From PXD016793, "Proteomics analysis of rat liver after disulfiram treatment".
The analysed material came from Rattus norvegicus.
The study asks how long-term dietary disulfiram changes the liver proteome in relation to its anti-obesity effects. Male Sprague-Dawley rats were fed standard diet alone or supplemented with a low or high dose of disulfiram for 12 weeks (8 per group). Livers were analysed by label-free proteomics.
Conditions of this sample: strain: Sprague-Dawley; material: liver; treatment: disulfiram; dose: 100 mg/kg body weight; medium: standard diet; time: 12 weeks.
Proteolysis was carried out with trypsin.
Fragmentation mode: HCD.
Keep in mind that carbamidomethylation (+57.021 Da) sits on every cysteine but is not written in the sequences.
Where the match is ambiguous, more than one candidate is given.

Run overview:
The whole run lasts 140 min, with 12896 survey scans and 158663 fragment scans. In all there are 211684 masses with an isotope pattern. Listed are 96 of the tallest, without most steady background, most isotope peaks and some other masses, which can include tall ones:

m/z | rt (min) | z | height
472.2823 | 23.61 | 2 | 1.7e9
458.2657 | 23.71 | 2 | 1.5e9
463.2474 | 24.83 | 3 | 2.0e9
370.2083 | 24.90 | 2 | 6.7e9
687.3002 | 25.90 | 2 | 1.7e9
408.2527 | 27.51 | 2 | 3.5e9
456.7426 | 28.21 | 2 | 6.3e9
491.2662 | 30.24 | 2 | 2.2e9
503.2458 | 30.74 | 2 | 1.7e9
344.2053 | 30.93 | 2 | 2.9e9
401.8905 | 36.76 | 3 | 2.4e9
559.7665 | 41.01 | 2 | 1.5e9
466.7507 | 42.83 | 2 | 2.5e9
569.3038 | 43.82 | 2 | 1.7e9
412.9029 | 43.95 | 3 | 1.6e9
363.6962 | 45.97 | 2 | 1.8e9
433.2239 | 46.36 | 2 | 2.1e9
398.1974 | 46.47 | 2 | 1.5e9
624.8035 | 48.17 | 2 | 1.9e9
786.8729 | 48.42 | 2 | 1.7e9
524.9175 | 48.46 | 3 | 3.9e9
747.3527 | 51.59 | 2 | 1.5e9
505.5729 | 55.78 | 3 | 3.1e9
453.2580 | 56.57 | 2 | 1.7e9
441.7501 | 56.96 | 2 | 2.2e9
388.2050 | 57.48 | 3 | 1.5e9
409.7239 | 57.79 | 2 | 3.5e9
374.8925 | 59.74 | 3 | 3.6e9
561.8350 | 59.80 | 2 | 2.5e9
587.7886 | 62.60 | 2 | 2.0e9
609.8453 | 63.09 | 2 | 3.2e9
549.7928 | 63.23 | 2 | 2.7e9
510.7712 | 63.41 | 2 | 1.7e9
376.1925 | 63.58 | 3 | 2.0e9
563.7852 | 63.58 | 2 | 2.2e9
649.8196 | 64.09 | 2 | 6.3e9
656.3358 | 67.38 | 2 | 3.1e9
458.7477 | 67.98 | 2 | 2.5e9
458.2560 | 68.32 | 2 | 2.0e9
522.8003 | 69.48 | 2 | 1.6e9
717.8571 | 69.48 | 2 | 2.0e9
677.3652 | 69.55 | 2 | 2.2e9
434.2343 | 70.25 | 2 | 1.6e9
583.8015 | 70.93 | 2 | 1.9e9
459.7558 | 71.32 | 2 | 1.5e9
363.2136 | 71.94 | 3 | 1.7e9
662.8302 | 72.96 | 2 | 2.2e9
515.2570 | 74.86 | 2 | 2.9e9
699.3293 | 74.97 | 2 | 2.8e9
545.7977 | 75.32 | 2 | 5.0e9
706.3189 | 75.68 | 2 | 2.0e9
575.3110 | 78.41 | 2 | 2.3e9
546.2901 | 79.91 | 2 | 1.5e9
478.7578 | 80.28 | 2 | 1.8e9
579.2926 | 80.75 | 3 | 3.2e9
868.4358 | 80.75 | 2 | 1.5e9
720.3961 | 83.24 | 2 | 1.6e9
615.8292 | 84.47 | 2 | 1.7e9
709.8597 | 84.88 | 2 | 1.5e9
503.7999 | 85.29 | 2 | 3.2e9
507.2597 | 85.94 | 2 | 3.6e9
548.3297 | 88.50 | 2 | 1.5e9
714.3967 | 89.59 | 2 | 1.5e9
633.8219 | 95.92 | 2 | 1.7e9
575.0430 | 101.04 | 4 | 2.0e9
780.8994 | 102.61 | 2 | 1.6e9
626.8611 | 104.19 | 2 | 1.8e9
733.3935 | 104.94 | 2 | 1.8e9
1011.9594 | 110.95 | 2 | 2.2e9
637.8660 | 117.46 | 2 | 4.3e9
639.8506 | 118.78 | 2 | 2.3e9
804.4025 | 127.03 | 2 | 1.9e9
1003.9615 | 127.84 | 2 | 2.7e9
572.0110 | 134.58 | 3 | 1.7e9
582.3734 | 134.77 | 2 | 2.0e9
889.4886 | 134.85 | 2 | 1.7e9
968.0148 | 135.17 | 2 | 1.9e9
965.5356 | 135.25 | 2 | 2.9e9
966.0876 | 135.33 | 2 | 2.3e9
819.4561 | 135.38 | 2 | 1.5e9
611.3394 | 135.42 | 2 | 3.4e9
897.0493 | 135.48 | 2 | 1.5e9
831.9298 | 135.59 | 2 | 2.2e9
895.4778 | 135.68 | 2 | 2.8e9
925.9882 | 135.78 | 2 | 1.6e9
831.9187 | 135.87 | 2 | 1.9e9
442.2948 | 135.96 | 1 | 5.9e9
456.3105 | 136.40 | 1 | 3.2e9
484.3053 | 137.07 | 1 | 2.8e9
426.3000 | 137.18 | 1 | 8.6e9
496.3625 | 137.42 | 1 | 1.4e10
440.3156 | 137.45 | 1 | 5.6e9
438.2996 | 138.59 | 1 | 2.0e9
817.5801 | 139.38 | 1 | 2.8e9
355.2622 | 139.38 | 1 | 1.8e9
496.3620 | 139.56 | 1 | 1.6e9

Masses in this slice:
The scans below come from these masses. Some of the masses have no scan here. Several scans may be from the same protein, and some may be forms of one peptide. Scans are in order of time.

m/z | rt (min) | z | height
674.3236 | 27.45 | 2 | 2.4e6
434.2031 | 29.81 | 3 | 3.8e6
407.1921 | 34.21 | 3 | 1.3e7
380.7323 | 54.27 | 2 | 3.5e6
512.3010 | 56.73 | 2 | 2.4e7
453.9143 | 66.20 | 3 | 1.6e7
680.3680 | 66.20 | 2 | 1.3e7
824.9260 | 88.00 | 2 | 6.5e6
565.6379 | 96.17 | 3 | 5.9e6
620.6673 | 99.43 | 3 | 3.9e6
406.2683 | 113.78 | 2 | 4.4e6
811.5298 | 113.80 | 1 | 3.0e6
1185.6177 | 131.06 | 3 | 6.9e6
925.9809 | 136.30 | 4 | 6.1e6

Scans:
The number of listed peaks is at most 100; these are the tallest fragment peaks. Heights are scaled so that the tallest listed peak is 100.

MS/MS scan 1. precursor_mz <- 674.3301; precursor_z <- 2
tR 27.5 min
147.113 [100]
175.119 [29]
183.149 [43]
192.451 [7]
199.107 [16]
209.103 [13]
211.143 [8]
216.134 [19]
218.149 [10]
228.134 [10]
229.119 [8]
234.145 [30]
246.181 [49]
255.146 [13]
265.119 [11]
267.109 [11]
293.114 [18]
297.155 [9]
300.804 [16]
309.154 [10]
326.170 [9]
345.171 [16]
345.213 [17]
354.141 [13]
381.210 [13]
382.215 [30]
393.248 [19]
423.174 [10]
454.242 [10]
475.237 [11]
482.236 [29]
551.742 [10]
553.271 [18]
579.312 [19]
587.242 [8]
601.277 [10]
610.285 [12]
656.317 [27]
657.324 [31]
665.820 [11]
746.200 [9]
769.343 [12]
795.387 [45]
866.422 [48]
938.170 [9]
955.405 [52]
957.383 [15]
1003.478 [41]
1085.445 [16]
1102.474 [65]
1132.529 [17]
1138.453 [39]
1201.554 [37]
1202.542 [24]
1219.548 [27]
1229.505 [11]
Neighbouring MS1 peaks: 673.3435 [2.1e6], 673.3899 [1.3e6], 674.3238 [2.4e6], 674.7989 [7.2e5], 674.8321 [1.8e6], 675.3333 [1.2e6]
Ion assignments: 147.11 y1, 246.18 y2, 393.25 y3, 579.31 y5, 795.39 y7, 866.42 y8, 1003.48 y9, 1132.53 y10, 1219.55 y11, 610.29 y11 2+, 216.13 b2, 345.17 b3, 482.24 b4, 553.27 b5, 769.34 b7, 955.41 b9, 1102.47 b10, 551.74 b10 2+, 1201.55 b11, 601.28 b11 2+, 1202.54 y11-NH3, 199.11 b2-NH3, 1085.45 b10-NH3, 454.24 a4, 665.82 p-NH3 2+, 209.10 int HA, 267.11 int EH, 354.14 int SEH
Sequence: KSEHASEGEFVK (0.99)
From: Basigin (Bsg, P26453)

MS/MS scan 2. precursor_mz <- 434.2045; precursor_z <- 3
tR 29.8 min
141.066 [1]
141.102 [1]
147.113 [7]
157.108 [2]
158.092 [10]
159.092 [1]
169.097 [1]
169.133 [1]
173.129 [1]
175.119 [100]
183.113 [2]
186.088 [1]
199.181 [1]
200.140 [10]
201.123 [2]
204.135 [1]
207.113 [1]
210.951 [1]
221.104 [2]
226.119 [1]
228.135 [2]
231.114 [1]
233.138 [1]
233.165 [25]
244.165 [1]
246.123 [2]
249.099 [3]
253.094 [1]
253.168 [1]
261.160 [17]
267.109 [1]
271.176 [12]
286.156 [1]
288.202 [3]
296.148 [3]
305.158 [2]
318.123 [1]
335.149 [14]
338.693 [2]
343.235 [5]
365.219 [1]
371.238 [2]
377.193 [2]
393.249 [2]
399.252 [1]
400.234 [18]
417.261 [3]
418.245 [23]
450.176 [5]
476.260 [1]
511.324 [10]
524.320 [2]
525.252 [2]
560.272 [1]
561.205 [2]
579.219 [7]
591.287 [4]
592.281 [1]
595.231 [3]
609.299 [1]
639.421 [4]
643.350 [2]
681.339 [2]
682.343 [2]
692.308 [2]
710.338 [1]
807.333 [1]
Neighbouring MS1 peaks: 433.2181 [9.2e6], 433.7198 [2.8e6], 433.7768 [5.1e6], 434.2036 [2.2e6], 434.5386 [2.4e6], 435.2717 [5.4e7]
Ion assignments: 175.12 y1, 335.15 y2, 450.18 y3, 579.22 y4, 692.31 y5, 807.33 y6, 267.11 b2, 609.30 b5, 157.11 y1-H2O, 158.09 y1-NH3, 318.12 y2-NH3, 561.21 y4-H2O, 249.10 b2-H2O, 377.19 b3-H2O, 476.26 b4-H2O, 591.29 b5-H2O, 296.15 b5-H2O 2+
Sequence: EHKVDIEDCR (0.99)
From: Interferon-induced protein 35 (Ifi35, F7FJL7)
Probable second peptide in the scan: NLKPAPVK, charge 2, m/z 433.78; its peaks: 147.11 y1, 228.14 b2, 343.24 y3, 511.32 y5, 524.32 b5, 639.42 y6

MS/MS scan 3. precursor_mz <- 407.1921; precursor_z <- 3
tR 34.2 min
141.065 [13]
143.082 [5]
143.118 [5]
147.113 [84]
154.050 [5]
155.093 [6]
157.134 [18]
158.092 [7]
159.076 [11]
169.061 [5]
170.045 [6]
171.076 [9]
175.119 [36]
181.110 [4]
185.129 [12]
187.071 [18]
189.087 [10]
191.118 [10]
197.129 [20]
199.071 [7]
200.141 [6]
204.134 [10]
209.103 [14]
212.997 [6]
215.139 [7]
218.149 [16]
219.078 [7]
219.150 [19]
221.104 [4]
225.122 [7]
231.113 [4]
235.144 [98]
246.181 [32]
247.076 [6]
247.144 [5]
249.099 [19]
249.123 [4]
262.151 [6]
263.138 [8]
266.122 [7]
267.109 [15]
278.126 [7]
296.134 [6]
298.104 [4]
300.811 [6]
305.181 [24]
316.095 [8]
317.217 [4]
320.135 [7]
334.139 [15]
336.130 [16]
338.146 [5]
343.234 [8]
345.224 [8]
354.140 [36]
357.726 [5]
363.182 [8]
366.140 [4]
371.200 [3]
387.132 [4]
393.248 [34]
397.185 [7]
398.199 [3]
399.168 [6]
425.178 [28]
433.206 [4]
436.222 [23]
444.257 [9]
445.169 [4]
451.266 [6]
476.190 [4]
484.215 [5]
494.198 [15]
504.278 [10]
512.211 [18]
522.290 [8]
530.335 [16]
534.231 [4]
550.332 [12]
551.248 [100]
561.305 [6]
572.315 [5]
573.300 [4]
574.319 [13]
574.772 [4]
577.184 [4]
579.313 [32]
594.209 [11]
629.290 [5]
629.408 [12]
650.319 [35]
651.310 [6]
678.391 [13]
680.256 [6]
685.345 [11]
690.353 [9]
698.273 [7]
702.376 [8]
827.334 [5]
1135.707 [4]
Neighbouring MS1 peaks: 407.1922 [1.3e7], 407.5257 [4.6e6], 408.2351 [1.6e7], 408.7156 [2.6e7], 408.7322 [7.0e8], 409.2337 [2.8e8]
Compared with scan 1, this peptide measures about 128.09 Da lighter. Shared peaks include scan 1's y1, y2, y3 and y5. Shifted by that mass: that scan's b4 to 354.14 (b3 here), b5 to 425.18 (b4 here).
Ion assignments: 147.11 y1, 246.18 y2, 393.25 y3, 197.13 y3 2+, 522.29 y4, 579.31 y5, 398.20 y7 2+, 354.14 b3, 425.18 b4, 512.21 b5, 698.27 b7, 504.28 y4-H2O, 561.31 y5-H2O, 690.35 y6-H2O, 199.07 b2-H2O, 336.13 b3-H2O, 494.20 b5-H2O, 680.26 b7-H2O, 189.09 a2, 397.19 a4, 484.22 a5, 278.13 int HAS-H2O, 296.13 int HAS, 320.14 int EHA-H2O, 334.14 int GEF, 338.15 int EHA, 433.21 int GEFV
Sequence: SEHASEGEFVK (0.99)
From: Basigin (Bsg, P26453)

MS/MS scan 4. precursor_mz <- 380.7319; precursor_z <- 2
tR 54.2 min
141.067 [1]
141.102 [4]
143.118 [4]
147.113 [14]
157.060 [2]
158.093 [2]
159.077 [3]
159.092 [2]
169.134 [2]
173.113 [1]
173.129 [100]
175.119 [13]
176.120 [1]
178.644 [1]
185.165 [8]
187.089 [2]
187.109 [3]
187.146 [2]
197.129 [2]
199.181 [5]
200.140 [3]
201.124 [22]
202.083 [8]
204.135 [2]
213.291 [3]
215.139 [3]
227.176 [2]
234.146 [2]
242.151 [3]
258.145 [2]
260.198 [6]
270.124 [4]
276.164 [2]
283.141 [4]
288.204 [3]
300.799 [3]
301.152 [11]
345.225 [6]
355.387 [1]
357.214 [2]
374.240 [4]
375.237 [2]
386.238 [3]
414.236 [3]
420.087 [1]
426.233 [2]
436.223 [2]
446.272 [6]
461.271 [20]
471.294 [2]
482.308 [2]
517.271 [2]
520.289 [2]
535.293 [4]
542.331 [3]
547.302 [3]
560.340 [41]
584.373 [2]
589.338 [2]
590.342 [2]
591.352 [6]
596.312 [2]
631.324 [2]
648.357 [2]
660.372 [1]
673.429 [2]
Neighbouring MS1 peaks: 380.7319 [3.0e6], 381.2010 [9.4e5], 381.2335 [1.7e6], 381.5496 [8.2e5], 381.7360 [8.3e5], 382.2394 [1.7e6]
Ion assignments: 147.11 y1, 260.20 y2, 374.24 y3, 461.27 y4, 560.34 y5, 673.43 y6, 201.12 b2, 357.21 y3-NH3, 542.33 y5-H2O, 173.13 a2, 187.11 int VS, 202.08 int SN, 283.14 int VSN-H2O, 301.15 int VSN, 414.24 int LVSN
Sequence: SLVSNLK (0.99)
From: Interferon-induced protein 35 (Ifi35, F7FJL7)

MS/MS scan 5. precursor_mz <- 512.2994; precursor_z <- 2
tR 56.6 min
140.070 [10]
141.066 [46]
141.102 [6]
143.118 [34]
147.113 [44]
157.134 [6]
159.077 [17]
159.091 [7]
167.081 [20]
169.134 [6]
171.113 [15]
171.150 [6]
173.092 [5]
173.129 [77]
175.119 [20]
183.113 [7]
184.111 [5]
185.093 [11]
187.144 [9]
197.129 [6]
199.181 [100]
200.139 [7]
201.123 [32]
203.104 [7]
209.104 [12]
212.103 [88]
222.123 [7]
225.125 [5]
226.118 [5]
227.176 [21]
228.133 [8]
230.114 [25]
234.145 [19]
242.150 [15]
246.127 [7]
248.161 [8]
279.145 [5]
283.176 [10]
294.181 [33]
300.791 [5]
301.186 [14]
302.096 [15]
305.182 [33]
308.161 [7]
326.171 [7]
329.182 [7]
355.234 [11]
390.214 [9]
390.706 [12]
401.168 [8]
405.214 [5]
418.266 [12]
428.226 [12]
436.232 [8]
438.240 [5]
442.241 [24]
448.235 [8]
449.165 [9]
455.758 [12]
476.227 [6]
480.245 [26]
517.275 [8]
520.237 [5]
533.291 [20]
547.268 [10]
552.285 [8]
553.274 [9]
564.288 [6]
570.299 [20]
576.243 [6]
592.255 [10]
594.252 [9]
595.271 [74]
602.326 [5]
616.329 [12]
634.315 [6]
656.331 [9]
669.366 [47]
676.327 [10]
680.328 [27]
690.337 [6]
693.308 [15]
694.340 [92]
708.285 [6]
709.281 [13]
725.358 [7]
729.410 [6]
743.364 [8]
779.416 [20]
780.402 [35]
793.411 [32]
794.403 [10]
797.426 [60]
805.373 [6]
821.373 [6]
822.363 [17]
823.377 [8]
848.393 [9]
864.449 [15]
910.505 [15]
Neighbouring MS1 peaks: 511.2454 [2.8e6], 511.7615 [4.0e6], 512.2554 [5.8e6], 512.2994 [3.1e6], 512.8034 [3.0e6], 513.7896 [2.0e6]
Ion assignments: 147.11 y1, 669.37 y5, 797.43 y6, 910.51 y7, 455.76 y7 2+, 227.18 b2, 355.23 b3, 779.42 y6-H2O, 780.40 y6-NH3, 390.21 y6-H2O 2+, 390.71 y6-NH3 2+, 199.18 a2
Sequence: LLQQKEHK (0.35); alternatively something unlisted (0.65)
From: Interferon-induced protein 35 (Ifi35, F7FJL7), if the peptide is right

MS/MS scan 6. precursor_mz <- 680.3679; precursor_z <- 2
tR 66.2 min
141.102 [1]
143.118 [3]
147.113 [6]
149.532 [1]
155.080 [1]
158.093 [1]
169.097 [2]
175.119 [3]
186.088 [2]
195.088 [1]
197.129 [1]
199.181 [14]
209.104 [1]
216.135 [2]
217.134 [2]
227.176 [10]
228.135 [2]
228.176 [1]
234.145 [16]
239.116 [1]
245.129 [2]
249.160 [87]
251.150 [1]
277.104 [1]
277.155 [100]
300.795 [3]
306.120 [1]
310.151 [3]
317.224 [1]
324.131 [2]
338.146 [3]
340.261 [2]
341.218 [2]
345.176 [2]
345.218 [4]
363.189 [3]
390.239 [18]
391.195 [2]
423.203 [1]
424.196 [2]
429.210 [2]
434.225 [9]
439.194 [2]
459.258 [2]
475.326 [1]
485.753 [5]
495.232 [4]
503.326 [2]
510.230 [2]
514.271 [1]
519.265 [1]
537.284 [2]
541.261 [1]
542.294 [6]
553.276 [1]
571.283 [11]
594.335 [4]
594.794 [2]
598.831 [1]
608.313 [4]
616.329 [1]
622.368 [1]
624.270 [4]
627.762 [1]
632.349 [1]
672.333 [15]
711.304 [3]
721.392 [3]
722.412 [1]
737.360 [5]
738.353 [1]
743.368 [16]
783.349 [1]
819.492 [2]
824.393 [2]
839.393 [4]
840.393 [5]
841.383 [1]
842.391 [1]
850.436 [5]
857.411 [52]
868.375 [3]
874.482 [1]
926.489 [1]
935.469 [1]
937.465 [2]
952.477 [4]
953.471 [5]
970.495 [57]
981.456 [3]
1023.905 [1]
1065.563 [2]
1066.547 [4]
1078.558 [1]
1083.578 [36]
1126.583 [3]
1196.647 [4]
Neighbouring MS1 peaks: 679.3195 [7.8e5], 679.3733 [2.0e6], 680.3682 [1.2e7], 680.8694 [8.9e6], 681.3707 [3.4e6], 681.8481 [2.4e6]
Ion assignments: 147.11 y1, 234.15 y2, 363.19 y3, 434.23 y4, 571.28 y5, 672.33 y6, 743.37 y7, 857.41 y8, 429.21 y8 2+, 970.50 y9, 485.75 y9 2+, 1083.58 y10, 542.29 y10 2+, 598.83 y11 2+, 277.16 b2, 390.24 b3, 503.33 b4, 1126.58 b10, 216.14 y2-H2O, 345.18 y3-H2O, 553.28 y5-H2O, 839.39 y8-H2O, 952.48 y9-H2O, 953.47 y9-NH3, 1065.56 y10-H2O, 1066.55 y10-NH3, 249.16 a2, 475.33 a4, 158.09 int NA-CO, 186.09 int NA, 199.18 int LI-CO, 209.10 int HA, 227.18 int LI, 228.14 int LN, 239.12 int TH, 310.15 int ATH, 338.15 int HAE, 340.26 int LIL, 341.22 int ILN, 424.20 int NATH, 439.19 int THAE
Sequence: YLILNATHAESK (0.99)
From: 14-3-3 protein beta/alpha (Ywhab, P35213)

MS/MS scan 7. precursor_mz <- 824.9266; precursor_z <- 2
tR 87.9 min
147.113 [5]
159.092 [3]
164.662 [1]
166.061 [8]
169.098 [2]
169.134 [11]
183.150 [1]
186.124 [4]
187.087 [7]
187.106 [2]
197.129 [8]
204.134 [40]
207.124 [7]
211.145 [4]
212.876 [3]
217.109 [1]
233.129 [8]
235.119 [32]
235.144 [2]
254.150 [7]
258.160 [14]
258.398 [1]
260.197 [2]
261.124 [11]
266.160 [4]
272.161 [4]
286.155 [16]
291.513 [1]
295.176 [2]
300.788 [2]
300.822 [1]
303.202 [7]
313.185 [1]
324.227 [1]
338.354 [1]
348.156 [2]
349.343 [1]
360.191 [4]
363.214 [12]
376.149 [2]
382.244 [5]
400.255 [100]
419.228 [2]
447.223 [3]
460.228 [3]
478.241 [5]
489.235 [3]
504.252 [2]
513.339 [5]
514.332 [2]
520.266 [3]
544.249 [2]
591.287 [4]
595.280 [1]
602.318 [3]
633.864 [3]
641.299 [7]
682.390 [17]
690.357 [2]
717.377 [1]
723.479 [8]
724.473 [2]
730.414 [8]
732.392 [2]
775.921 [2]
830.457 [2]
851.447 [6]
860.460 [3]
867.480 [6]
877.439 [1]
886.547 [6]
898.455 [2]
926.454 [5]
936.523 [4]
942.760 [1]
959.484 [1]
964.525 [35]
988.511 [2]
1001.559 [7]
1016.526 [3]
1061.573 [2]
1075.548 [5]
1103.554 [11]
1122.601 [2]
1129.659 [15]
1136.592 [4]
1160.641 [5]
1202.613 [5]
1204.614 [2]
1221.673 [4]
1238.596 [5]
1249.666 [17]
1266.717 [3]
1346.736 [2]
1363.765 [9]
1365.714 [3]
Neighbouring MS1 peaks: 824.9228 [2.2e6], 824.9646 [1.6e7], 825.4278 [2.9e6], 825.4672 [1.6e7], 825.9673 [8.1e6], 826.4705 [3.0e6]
Ion assignments: 147.11 y1, 260.20 y2, 717.38 y6, 830.46 y7, 1016.53 y9, 1103.55 y10, 1202.61 y11, 187.11 b2, 447.22 b4, 169.10 b2-H2O, 419.23 a4
Sequence: VSPYVSGEIQEAEIK (0.90)
From: Interferon-induced protein 35 (Ifi35, F7FJL7)
Probable second peptide in the scan: VWPHKDYPLIPVGK, charge 2, m/z 824.96; its peaks: 204.13 y2, 286.16 b2, 303.20 y3, 400.26 y4, 513.34 y5, 520.27 b4, 723.48 y7, 926.45 b7, 1001.56 y9, 1129.66 y10, 1136.59 b9, 1249.67 b10, 1266.72 y11, 1363.77 y12

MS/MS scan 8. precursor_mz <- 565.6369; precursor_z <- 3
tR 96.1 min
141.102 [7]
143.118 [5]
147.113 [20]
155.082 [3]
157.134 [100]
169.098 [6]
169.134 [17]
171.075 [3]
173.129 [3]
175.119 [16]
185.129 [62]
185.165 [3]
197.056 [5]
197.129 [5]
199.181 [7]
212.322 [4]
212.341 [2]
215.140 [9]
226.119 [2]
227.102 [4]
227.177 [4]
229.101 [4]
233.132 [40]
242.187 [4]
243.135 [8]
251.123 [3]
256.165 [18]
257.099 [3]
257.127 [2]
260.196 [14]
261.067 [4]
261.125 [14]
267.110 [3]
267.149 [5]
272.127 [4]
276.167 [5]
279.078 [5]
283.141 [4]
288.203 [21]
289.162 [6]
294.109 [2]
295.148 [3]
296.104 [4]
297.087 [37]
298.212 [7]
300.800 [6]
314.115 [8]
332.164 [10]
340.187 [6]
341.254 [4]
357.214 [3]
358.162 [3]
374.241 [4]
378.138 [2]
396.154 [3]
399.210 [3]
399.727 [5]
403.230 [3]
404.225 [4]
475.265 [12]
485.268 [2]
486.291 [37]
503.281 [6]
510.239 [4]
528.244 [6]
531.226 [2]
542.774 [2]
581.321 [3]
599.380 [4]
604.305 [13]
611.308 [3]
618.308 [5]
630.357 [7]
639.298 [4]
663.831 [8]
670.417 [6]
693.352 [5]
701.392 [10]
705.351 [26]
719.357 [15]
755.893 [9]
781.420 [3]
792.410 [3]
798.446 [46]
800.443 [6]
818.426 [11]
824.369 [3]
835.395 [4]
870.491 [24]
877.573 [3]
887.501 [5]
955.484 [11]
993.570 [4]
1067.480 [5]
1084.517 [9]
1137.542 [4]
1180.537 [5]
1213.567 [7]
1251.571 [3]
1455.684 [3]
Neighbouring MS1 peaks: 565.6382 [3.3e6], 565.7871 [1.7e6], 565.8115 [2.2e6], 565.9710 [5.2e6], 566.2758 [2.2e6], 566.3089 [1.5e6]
Ion assignments: 147.11 y1, 260.20 y2, 374.24 y3, 503.28 y4, 618.31 y5, 719.36 y6, 818.43 y7, 955.48 y8, 1084.52 y9, 1213.57 y10, 663.83 y11 2+, 755.89 y13 2+, 185.13 b2, 256.17 b3, 242.19 y2-H2O, 357.21 y3-NH3, 485.27 y4-H2O, 157.13 a2, 298.21 int LAL, 378.14 int EEH-H2O, 396.15 int EEH
Sequence: ALALLEEHVTDENLK (0.99)
From: Oxidoreductase-like domain containing 1 (Oxld1, M0R3T0)

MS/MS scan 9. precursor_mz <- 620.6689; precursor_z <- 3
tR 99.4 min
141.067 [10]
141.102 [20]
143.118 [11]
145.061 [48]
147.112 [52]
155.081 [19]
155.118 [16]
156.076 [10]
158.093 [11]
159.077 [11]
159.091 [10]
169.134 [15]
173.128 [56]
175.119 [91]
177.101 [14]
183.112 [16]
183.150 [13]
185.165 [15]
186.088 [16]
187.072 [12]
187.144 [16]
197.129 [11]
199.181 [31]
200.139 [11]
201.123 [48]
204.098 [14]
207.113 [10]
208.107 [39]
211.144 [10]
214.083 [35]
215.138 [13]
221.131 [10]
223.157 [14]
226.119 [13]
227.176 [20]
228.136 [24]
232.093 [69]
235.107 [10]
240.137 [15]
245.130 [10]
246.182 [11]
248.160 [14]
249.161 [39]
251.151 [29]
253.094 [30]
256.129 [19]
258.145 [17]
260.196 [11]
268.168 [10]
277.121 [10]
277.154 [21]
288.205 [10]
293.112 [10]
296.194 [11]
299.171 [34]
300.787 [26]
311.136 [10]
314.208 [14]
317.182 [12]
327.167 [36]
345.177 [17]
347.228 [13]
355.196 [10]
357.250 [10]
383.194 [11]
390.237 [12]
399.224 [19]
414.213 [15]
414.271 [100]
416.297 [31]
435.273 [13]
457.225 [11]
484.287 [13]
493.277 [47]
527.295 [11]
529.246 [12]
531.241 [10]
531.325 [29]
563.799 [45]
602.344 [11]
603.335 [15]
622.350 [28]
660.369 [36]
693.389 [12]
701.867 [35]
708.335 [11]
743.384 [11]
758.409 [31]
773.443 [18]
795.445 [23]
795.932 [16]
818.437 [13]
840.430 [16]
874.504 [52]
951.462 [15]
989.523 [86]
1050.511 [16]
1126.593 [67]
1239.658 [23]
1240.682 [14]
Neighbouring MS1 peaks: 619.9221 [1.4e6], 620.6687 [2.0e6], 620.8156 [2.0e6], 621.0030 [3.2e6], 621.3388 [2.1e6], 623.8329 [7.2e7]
Ion assignments: 175.12 y1, 416.30 y3, 531.33 y4, 660.37 y5, 773.44 y6, 874.50 y7, 989.52 y8, 1126.59 y9, 563.80 y9 2+, 1239.66 y10, 701.87 y11 2+, 758.41 y12 2+, 145.06 b2, 232.09 b3, 345.18 b4, 158.09 y1-NH3, 200.14 y3-NH3 2+, 214.08 b3-H2O, 327.17 b4-H2O, 204.10 a3, 317.18 a4, 258.15 int GSL, 314.21 int SLL, 390.24 int LLY, 414.21 int YLH, 527.30 int LYLH
Sequence: SGSLLYLHDTLEDIKR (0.99)
From: Deubiquitinating protein VCPIP1 (Vcpip1, Q8CF97)

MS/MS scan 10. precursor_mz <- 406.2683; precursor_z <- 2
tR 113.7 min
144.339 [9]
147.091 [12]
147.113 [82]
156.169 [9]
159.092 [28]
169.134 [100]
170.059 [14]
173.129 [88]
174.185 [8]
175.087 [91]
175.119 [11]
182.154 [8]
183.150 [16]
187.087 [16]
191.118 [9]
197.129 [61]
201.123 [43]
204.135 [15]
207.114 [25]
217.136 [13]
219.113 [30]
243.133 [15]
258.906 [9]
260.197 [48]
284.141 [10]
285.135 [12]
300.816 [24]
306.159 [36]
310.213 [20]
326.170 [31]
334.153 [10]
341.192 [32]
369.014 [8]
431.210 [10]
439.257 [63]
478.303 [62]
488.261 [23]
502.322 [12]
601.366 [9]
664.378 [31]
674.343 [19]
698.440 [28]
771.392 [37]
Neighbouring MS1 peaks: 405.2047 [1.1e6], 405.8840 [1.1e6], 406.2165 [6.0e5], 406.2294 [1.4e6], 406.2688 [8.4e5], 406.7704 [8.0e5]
Ion assignments: 147.11 y1, 260.20 y2, 502.32 y4, 698.44 y6, 197.13 b2, 310.21 b3, 439.26 b4, 169.13 a2, 326.17 int T[Dehydrated]IE
Sequence: IT[Dehydrated]IEILK (0.85); alternatively something unlisted (0.15)
From: Deubiquitinating protein VCPIP1 (Vcpip1, Q8CF97)

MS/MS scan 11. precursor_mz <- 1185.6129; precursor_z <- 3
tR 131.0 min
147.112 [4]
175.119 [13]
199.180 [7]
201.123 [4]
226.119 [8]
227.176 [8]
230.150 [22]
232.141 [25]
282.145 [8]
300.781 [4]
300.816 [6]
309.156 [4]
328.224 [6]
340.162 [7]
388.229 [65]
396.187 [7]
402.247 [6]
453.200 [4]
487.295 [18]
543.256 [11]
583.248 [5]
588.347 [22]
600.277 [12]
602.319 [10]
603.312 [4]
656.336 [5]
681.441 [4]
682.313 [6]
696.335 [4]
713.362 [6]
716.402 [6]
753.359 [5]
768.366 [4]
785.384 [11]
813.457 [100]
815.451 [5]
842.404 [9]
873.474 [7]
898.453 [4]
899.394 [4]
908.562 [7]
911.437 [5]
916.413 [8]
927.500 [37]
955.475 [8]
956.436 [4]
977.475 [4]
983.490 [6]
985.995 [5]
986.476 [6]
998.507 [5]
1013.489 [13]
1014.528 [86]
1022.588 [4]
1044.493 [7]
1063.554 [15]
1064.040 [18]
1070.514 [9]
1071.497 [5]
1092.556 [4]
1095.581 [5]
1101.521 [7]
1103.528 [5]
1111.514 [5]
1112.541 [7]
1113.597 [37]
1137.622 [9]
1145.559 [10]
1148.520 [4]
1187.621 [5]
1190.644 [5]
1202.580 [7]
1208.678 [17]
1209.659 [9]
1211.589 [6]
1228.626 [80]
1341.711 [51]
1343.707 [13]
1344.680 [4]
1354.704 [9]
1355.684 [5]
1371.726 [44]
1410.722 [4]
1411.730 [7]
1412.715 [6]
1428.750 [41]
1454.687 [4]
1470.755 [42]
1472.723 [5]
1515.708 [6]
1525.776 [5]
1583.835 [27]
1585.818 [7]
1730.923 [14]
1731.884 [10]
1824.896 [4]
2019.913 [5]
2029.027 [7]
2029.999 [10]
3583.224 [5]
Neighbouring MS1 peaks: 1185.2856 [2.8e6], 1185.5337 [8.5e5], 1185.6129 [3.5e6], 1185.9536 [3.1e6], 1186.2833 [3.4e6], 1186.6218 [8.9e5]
Ion assignments: 175.12 y1, 232.14 y2, 388.23 y4, 487.30 y5, 588.35 y6, 716.40 y7, 813.46 y8, 927.50 y9, 1014.53 y10, 1113.60 y11, 1228.63 y12, 1341.71 y13, 1470.76 y14, 1583.84 y15, 1730.92 y16, 2030.00 y19, 1064.04 y20 2+, 1092.56 y21 2+, 227.18 b2, 328.22 b3, 681.44 b6, 908.56 b8, 1022.59 b9, 1137.62 b10, 1208.68 b11, 1371.73 b12, 1428.75 b13, 1525.78 b14, 1824.90 b17, 986.48 b18 2+, 1095.58 y11-H2O, 1211.59 y12-NH3, 1190.64 b11-H2O, 1354.70 b12-NH3, 1410.72 b13-H2O, 1411.73 b13-NH3, 977.48 b18-H2O 2+, 199.18 a2, 201.12 int TV, 226.12 int PQ, 230.15 int TK, 282.15 int PPS, 340.16 int PQN, 682.31 int PQNLND
Sequence: LITKPQNLNDAYGPPSN[Deamidated]FLEIDVSNPQTVGVGR (0.55); alternatively LITKPQNLNDAYGPPSNFLEIDVSNPQTVGVGR picked at isotope +1 (0.40)
The 1 Da shift has two readings: isotope or deamidation.
From: Sorting nexin-3 (Snx3, Q5U211)

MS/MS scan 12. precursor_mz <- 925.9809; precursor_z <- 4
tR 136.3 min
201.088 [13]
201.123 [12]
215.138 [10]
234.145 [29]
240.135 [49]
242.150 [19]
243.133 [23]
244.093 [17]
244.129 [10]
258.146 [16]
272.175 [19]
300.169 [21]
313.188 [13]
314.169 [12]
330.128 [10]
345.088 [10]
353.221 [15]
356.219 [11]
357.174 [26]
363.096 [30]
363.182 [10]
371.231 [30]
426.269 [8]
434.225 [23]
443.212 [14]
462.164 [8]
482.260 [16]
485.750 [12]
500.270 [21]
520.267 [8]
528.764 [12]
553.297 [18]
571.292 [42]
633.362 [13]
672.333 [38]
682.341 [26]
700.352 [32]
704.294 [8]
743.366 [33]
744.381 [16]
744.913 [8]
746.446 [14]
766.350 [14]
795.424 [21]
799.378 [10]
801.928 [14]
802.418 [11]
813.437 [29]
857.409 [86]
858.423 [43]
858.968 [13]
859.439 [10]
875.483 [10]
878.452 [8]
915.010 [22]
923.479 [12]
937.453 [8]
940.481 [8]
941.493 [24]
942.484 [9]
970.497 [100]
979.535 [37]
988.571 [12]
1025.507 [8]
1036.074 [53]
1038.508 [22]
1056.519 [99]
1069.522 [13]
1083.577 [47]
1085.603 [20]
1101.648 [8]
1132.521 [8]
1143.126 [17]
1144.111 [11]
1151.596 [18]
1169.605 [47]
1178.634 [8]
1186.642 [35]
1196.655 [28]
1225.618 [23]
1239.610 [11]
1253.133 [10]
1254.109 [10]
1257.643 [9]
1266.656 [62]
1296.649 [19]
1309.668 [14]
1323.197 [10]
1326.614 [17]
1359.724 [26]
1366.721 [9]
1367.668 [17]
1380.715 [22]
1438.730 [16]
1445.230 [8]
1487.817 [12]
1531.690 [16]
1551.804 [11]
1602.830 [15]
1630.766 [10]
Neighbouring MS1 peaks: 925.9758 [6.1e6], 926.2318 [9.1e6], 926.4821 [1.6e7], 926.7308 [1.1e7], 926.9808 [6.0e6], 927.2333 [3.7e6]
Against scan 6, the neutral mass is about 2341.17 Da heavier. The peaks in common include that scan's y4, y5, y6, y7, y8, y9, y9 2+ and y10.
Ion assignments: 234.15 y2, 363.18 y3, 434.23 y4, 571.29 y5, 672.33 y6, 743.37 y7, 857.41 y8, 970.50 y9, 485.75 y9 2+, 1083.58 y10, 1196.66 y11, 1359.72 y12, 1487.82 y13, 1602.83 y14, 801.93 y14 2+, 915.01 y16 2+, 979.54 y17 2+, 1036.07 y18 2+, 1085.60 y19 2+, 1143.13 y20 2+, 1186.64 y21 2+, 1266.66 y22 2+, 1323.20 y23 2+, 1380.72 y24 2+, 258.15 b2, 371.23 b3, 500.27 b4, 700.35 b6, 813.44 b7, 941.49 b8, 1056.52 b9, 528.76 b9 2+, 1169.61 b10, 1531.69 b13, 766.35 b13 2+, 1630.77 b14, 1253.13 b21 2+, 1309.67 b22 2+, 1257.64 y22-H2O 2+, 240.14 b2-H2O, 353.22 b3-H2O, 482.26 b4-H2O, 553.30 b5-H2O, 682.34 b6-H2O, 795.42 b7-H2O, 923.48 b8-H2O, 1038.51 b9-H2O, 1151.60 b10-H2O, 201.09 int EA, 215.14 int IE-CO, 242.15 int LQ, 243.13 int IE, 244.09 int QD, 244.13 int DK, 314.17 int IEA, 330.13 int EAE, 345.09 int CSD-H2O, 356.22 int LEL, 357.17 int LQD, 363.10 int CSD, 443.21 int IEAE, 462.16 int CSDV
Sequence: EKIEAELQDICSDVLELLDKYLILNATHAESK (0.99)
From: 14-3-3 protein beta/alpha (Ywhab, P35213)

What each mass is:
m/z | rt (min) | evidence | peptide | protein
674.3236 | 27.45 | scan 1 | KSEHASEGEFVK | Bsg
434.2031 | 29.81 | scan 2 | EHKVDIEDCR | Ifi35
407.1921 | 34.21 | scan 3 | SEHASEGEFVK | Bsg
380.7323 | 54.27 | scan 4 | SLVSNLK | Ifi35
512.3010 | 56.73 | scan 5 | LLQQKEHK (only a guess) | Ifi35, if the peptide is right
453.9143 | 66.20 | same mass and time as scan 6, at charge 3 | YLILNATHAESK | Ywhab
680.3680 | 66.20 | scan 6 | YLILNATHAESK | Ywhab
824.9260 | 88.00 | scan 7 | VSPYVSGEIQEAEIK | Ifi35
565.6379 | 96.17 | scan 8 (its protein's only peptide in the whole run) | ALALLEEHVTDENLK | Oxld1 (rests on one peptide)
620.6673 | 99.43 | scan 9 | SGSLLYLHDTLEDIKR | Vcpip1
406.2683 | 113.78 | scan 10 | IT[Dehydrated]IEILK | Vcpip1
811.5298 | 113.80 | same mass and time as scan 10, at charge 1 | IT[Dehydrated]IEILK | Vcpip1
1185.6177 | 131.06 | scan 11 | LITKPQNLNDAYGPPSN[Deamidated]FLEIDVSNPQTVGVGR (uncertain) | Snx3
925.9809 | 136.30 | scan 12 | EKIEAELQDICSDVLELLDKYLILNATHAESK | Ywhab

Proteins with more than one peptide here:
- Scans 1 and 3: 2 peptides of Basigin (Bsg, P26453). These scans cover residues 228-239 of its 388 residues.
- Scans 2, 4 and 7: 3 peptides of Interferon-induced protein 35 (Ifi35, F7FJL7). These scans cover residues 65-71, 99-108 and 211-225 of its 286 residues. Scan 5 may belong here too.
- Scans 6 and 12: 2 peptides of 14-3-3 protein beta/alpha (Ywhab, P35213). These scans cover residues 86-117 of its 246 residues.
- Scans 9 and 10: 2 peptides of Deubiquitinating protein VCPIP1 (Vcpip1, Q8CF97). These scans cover residues 184-199 and 845-851 of its 1221 residues.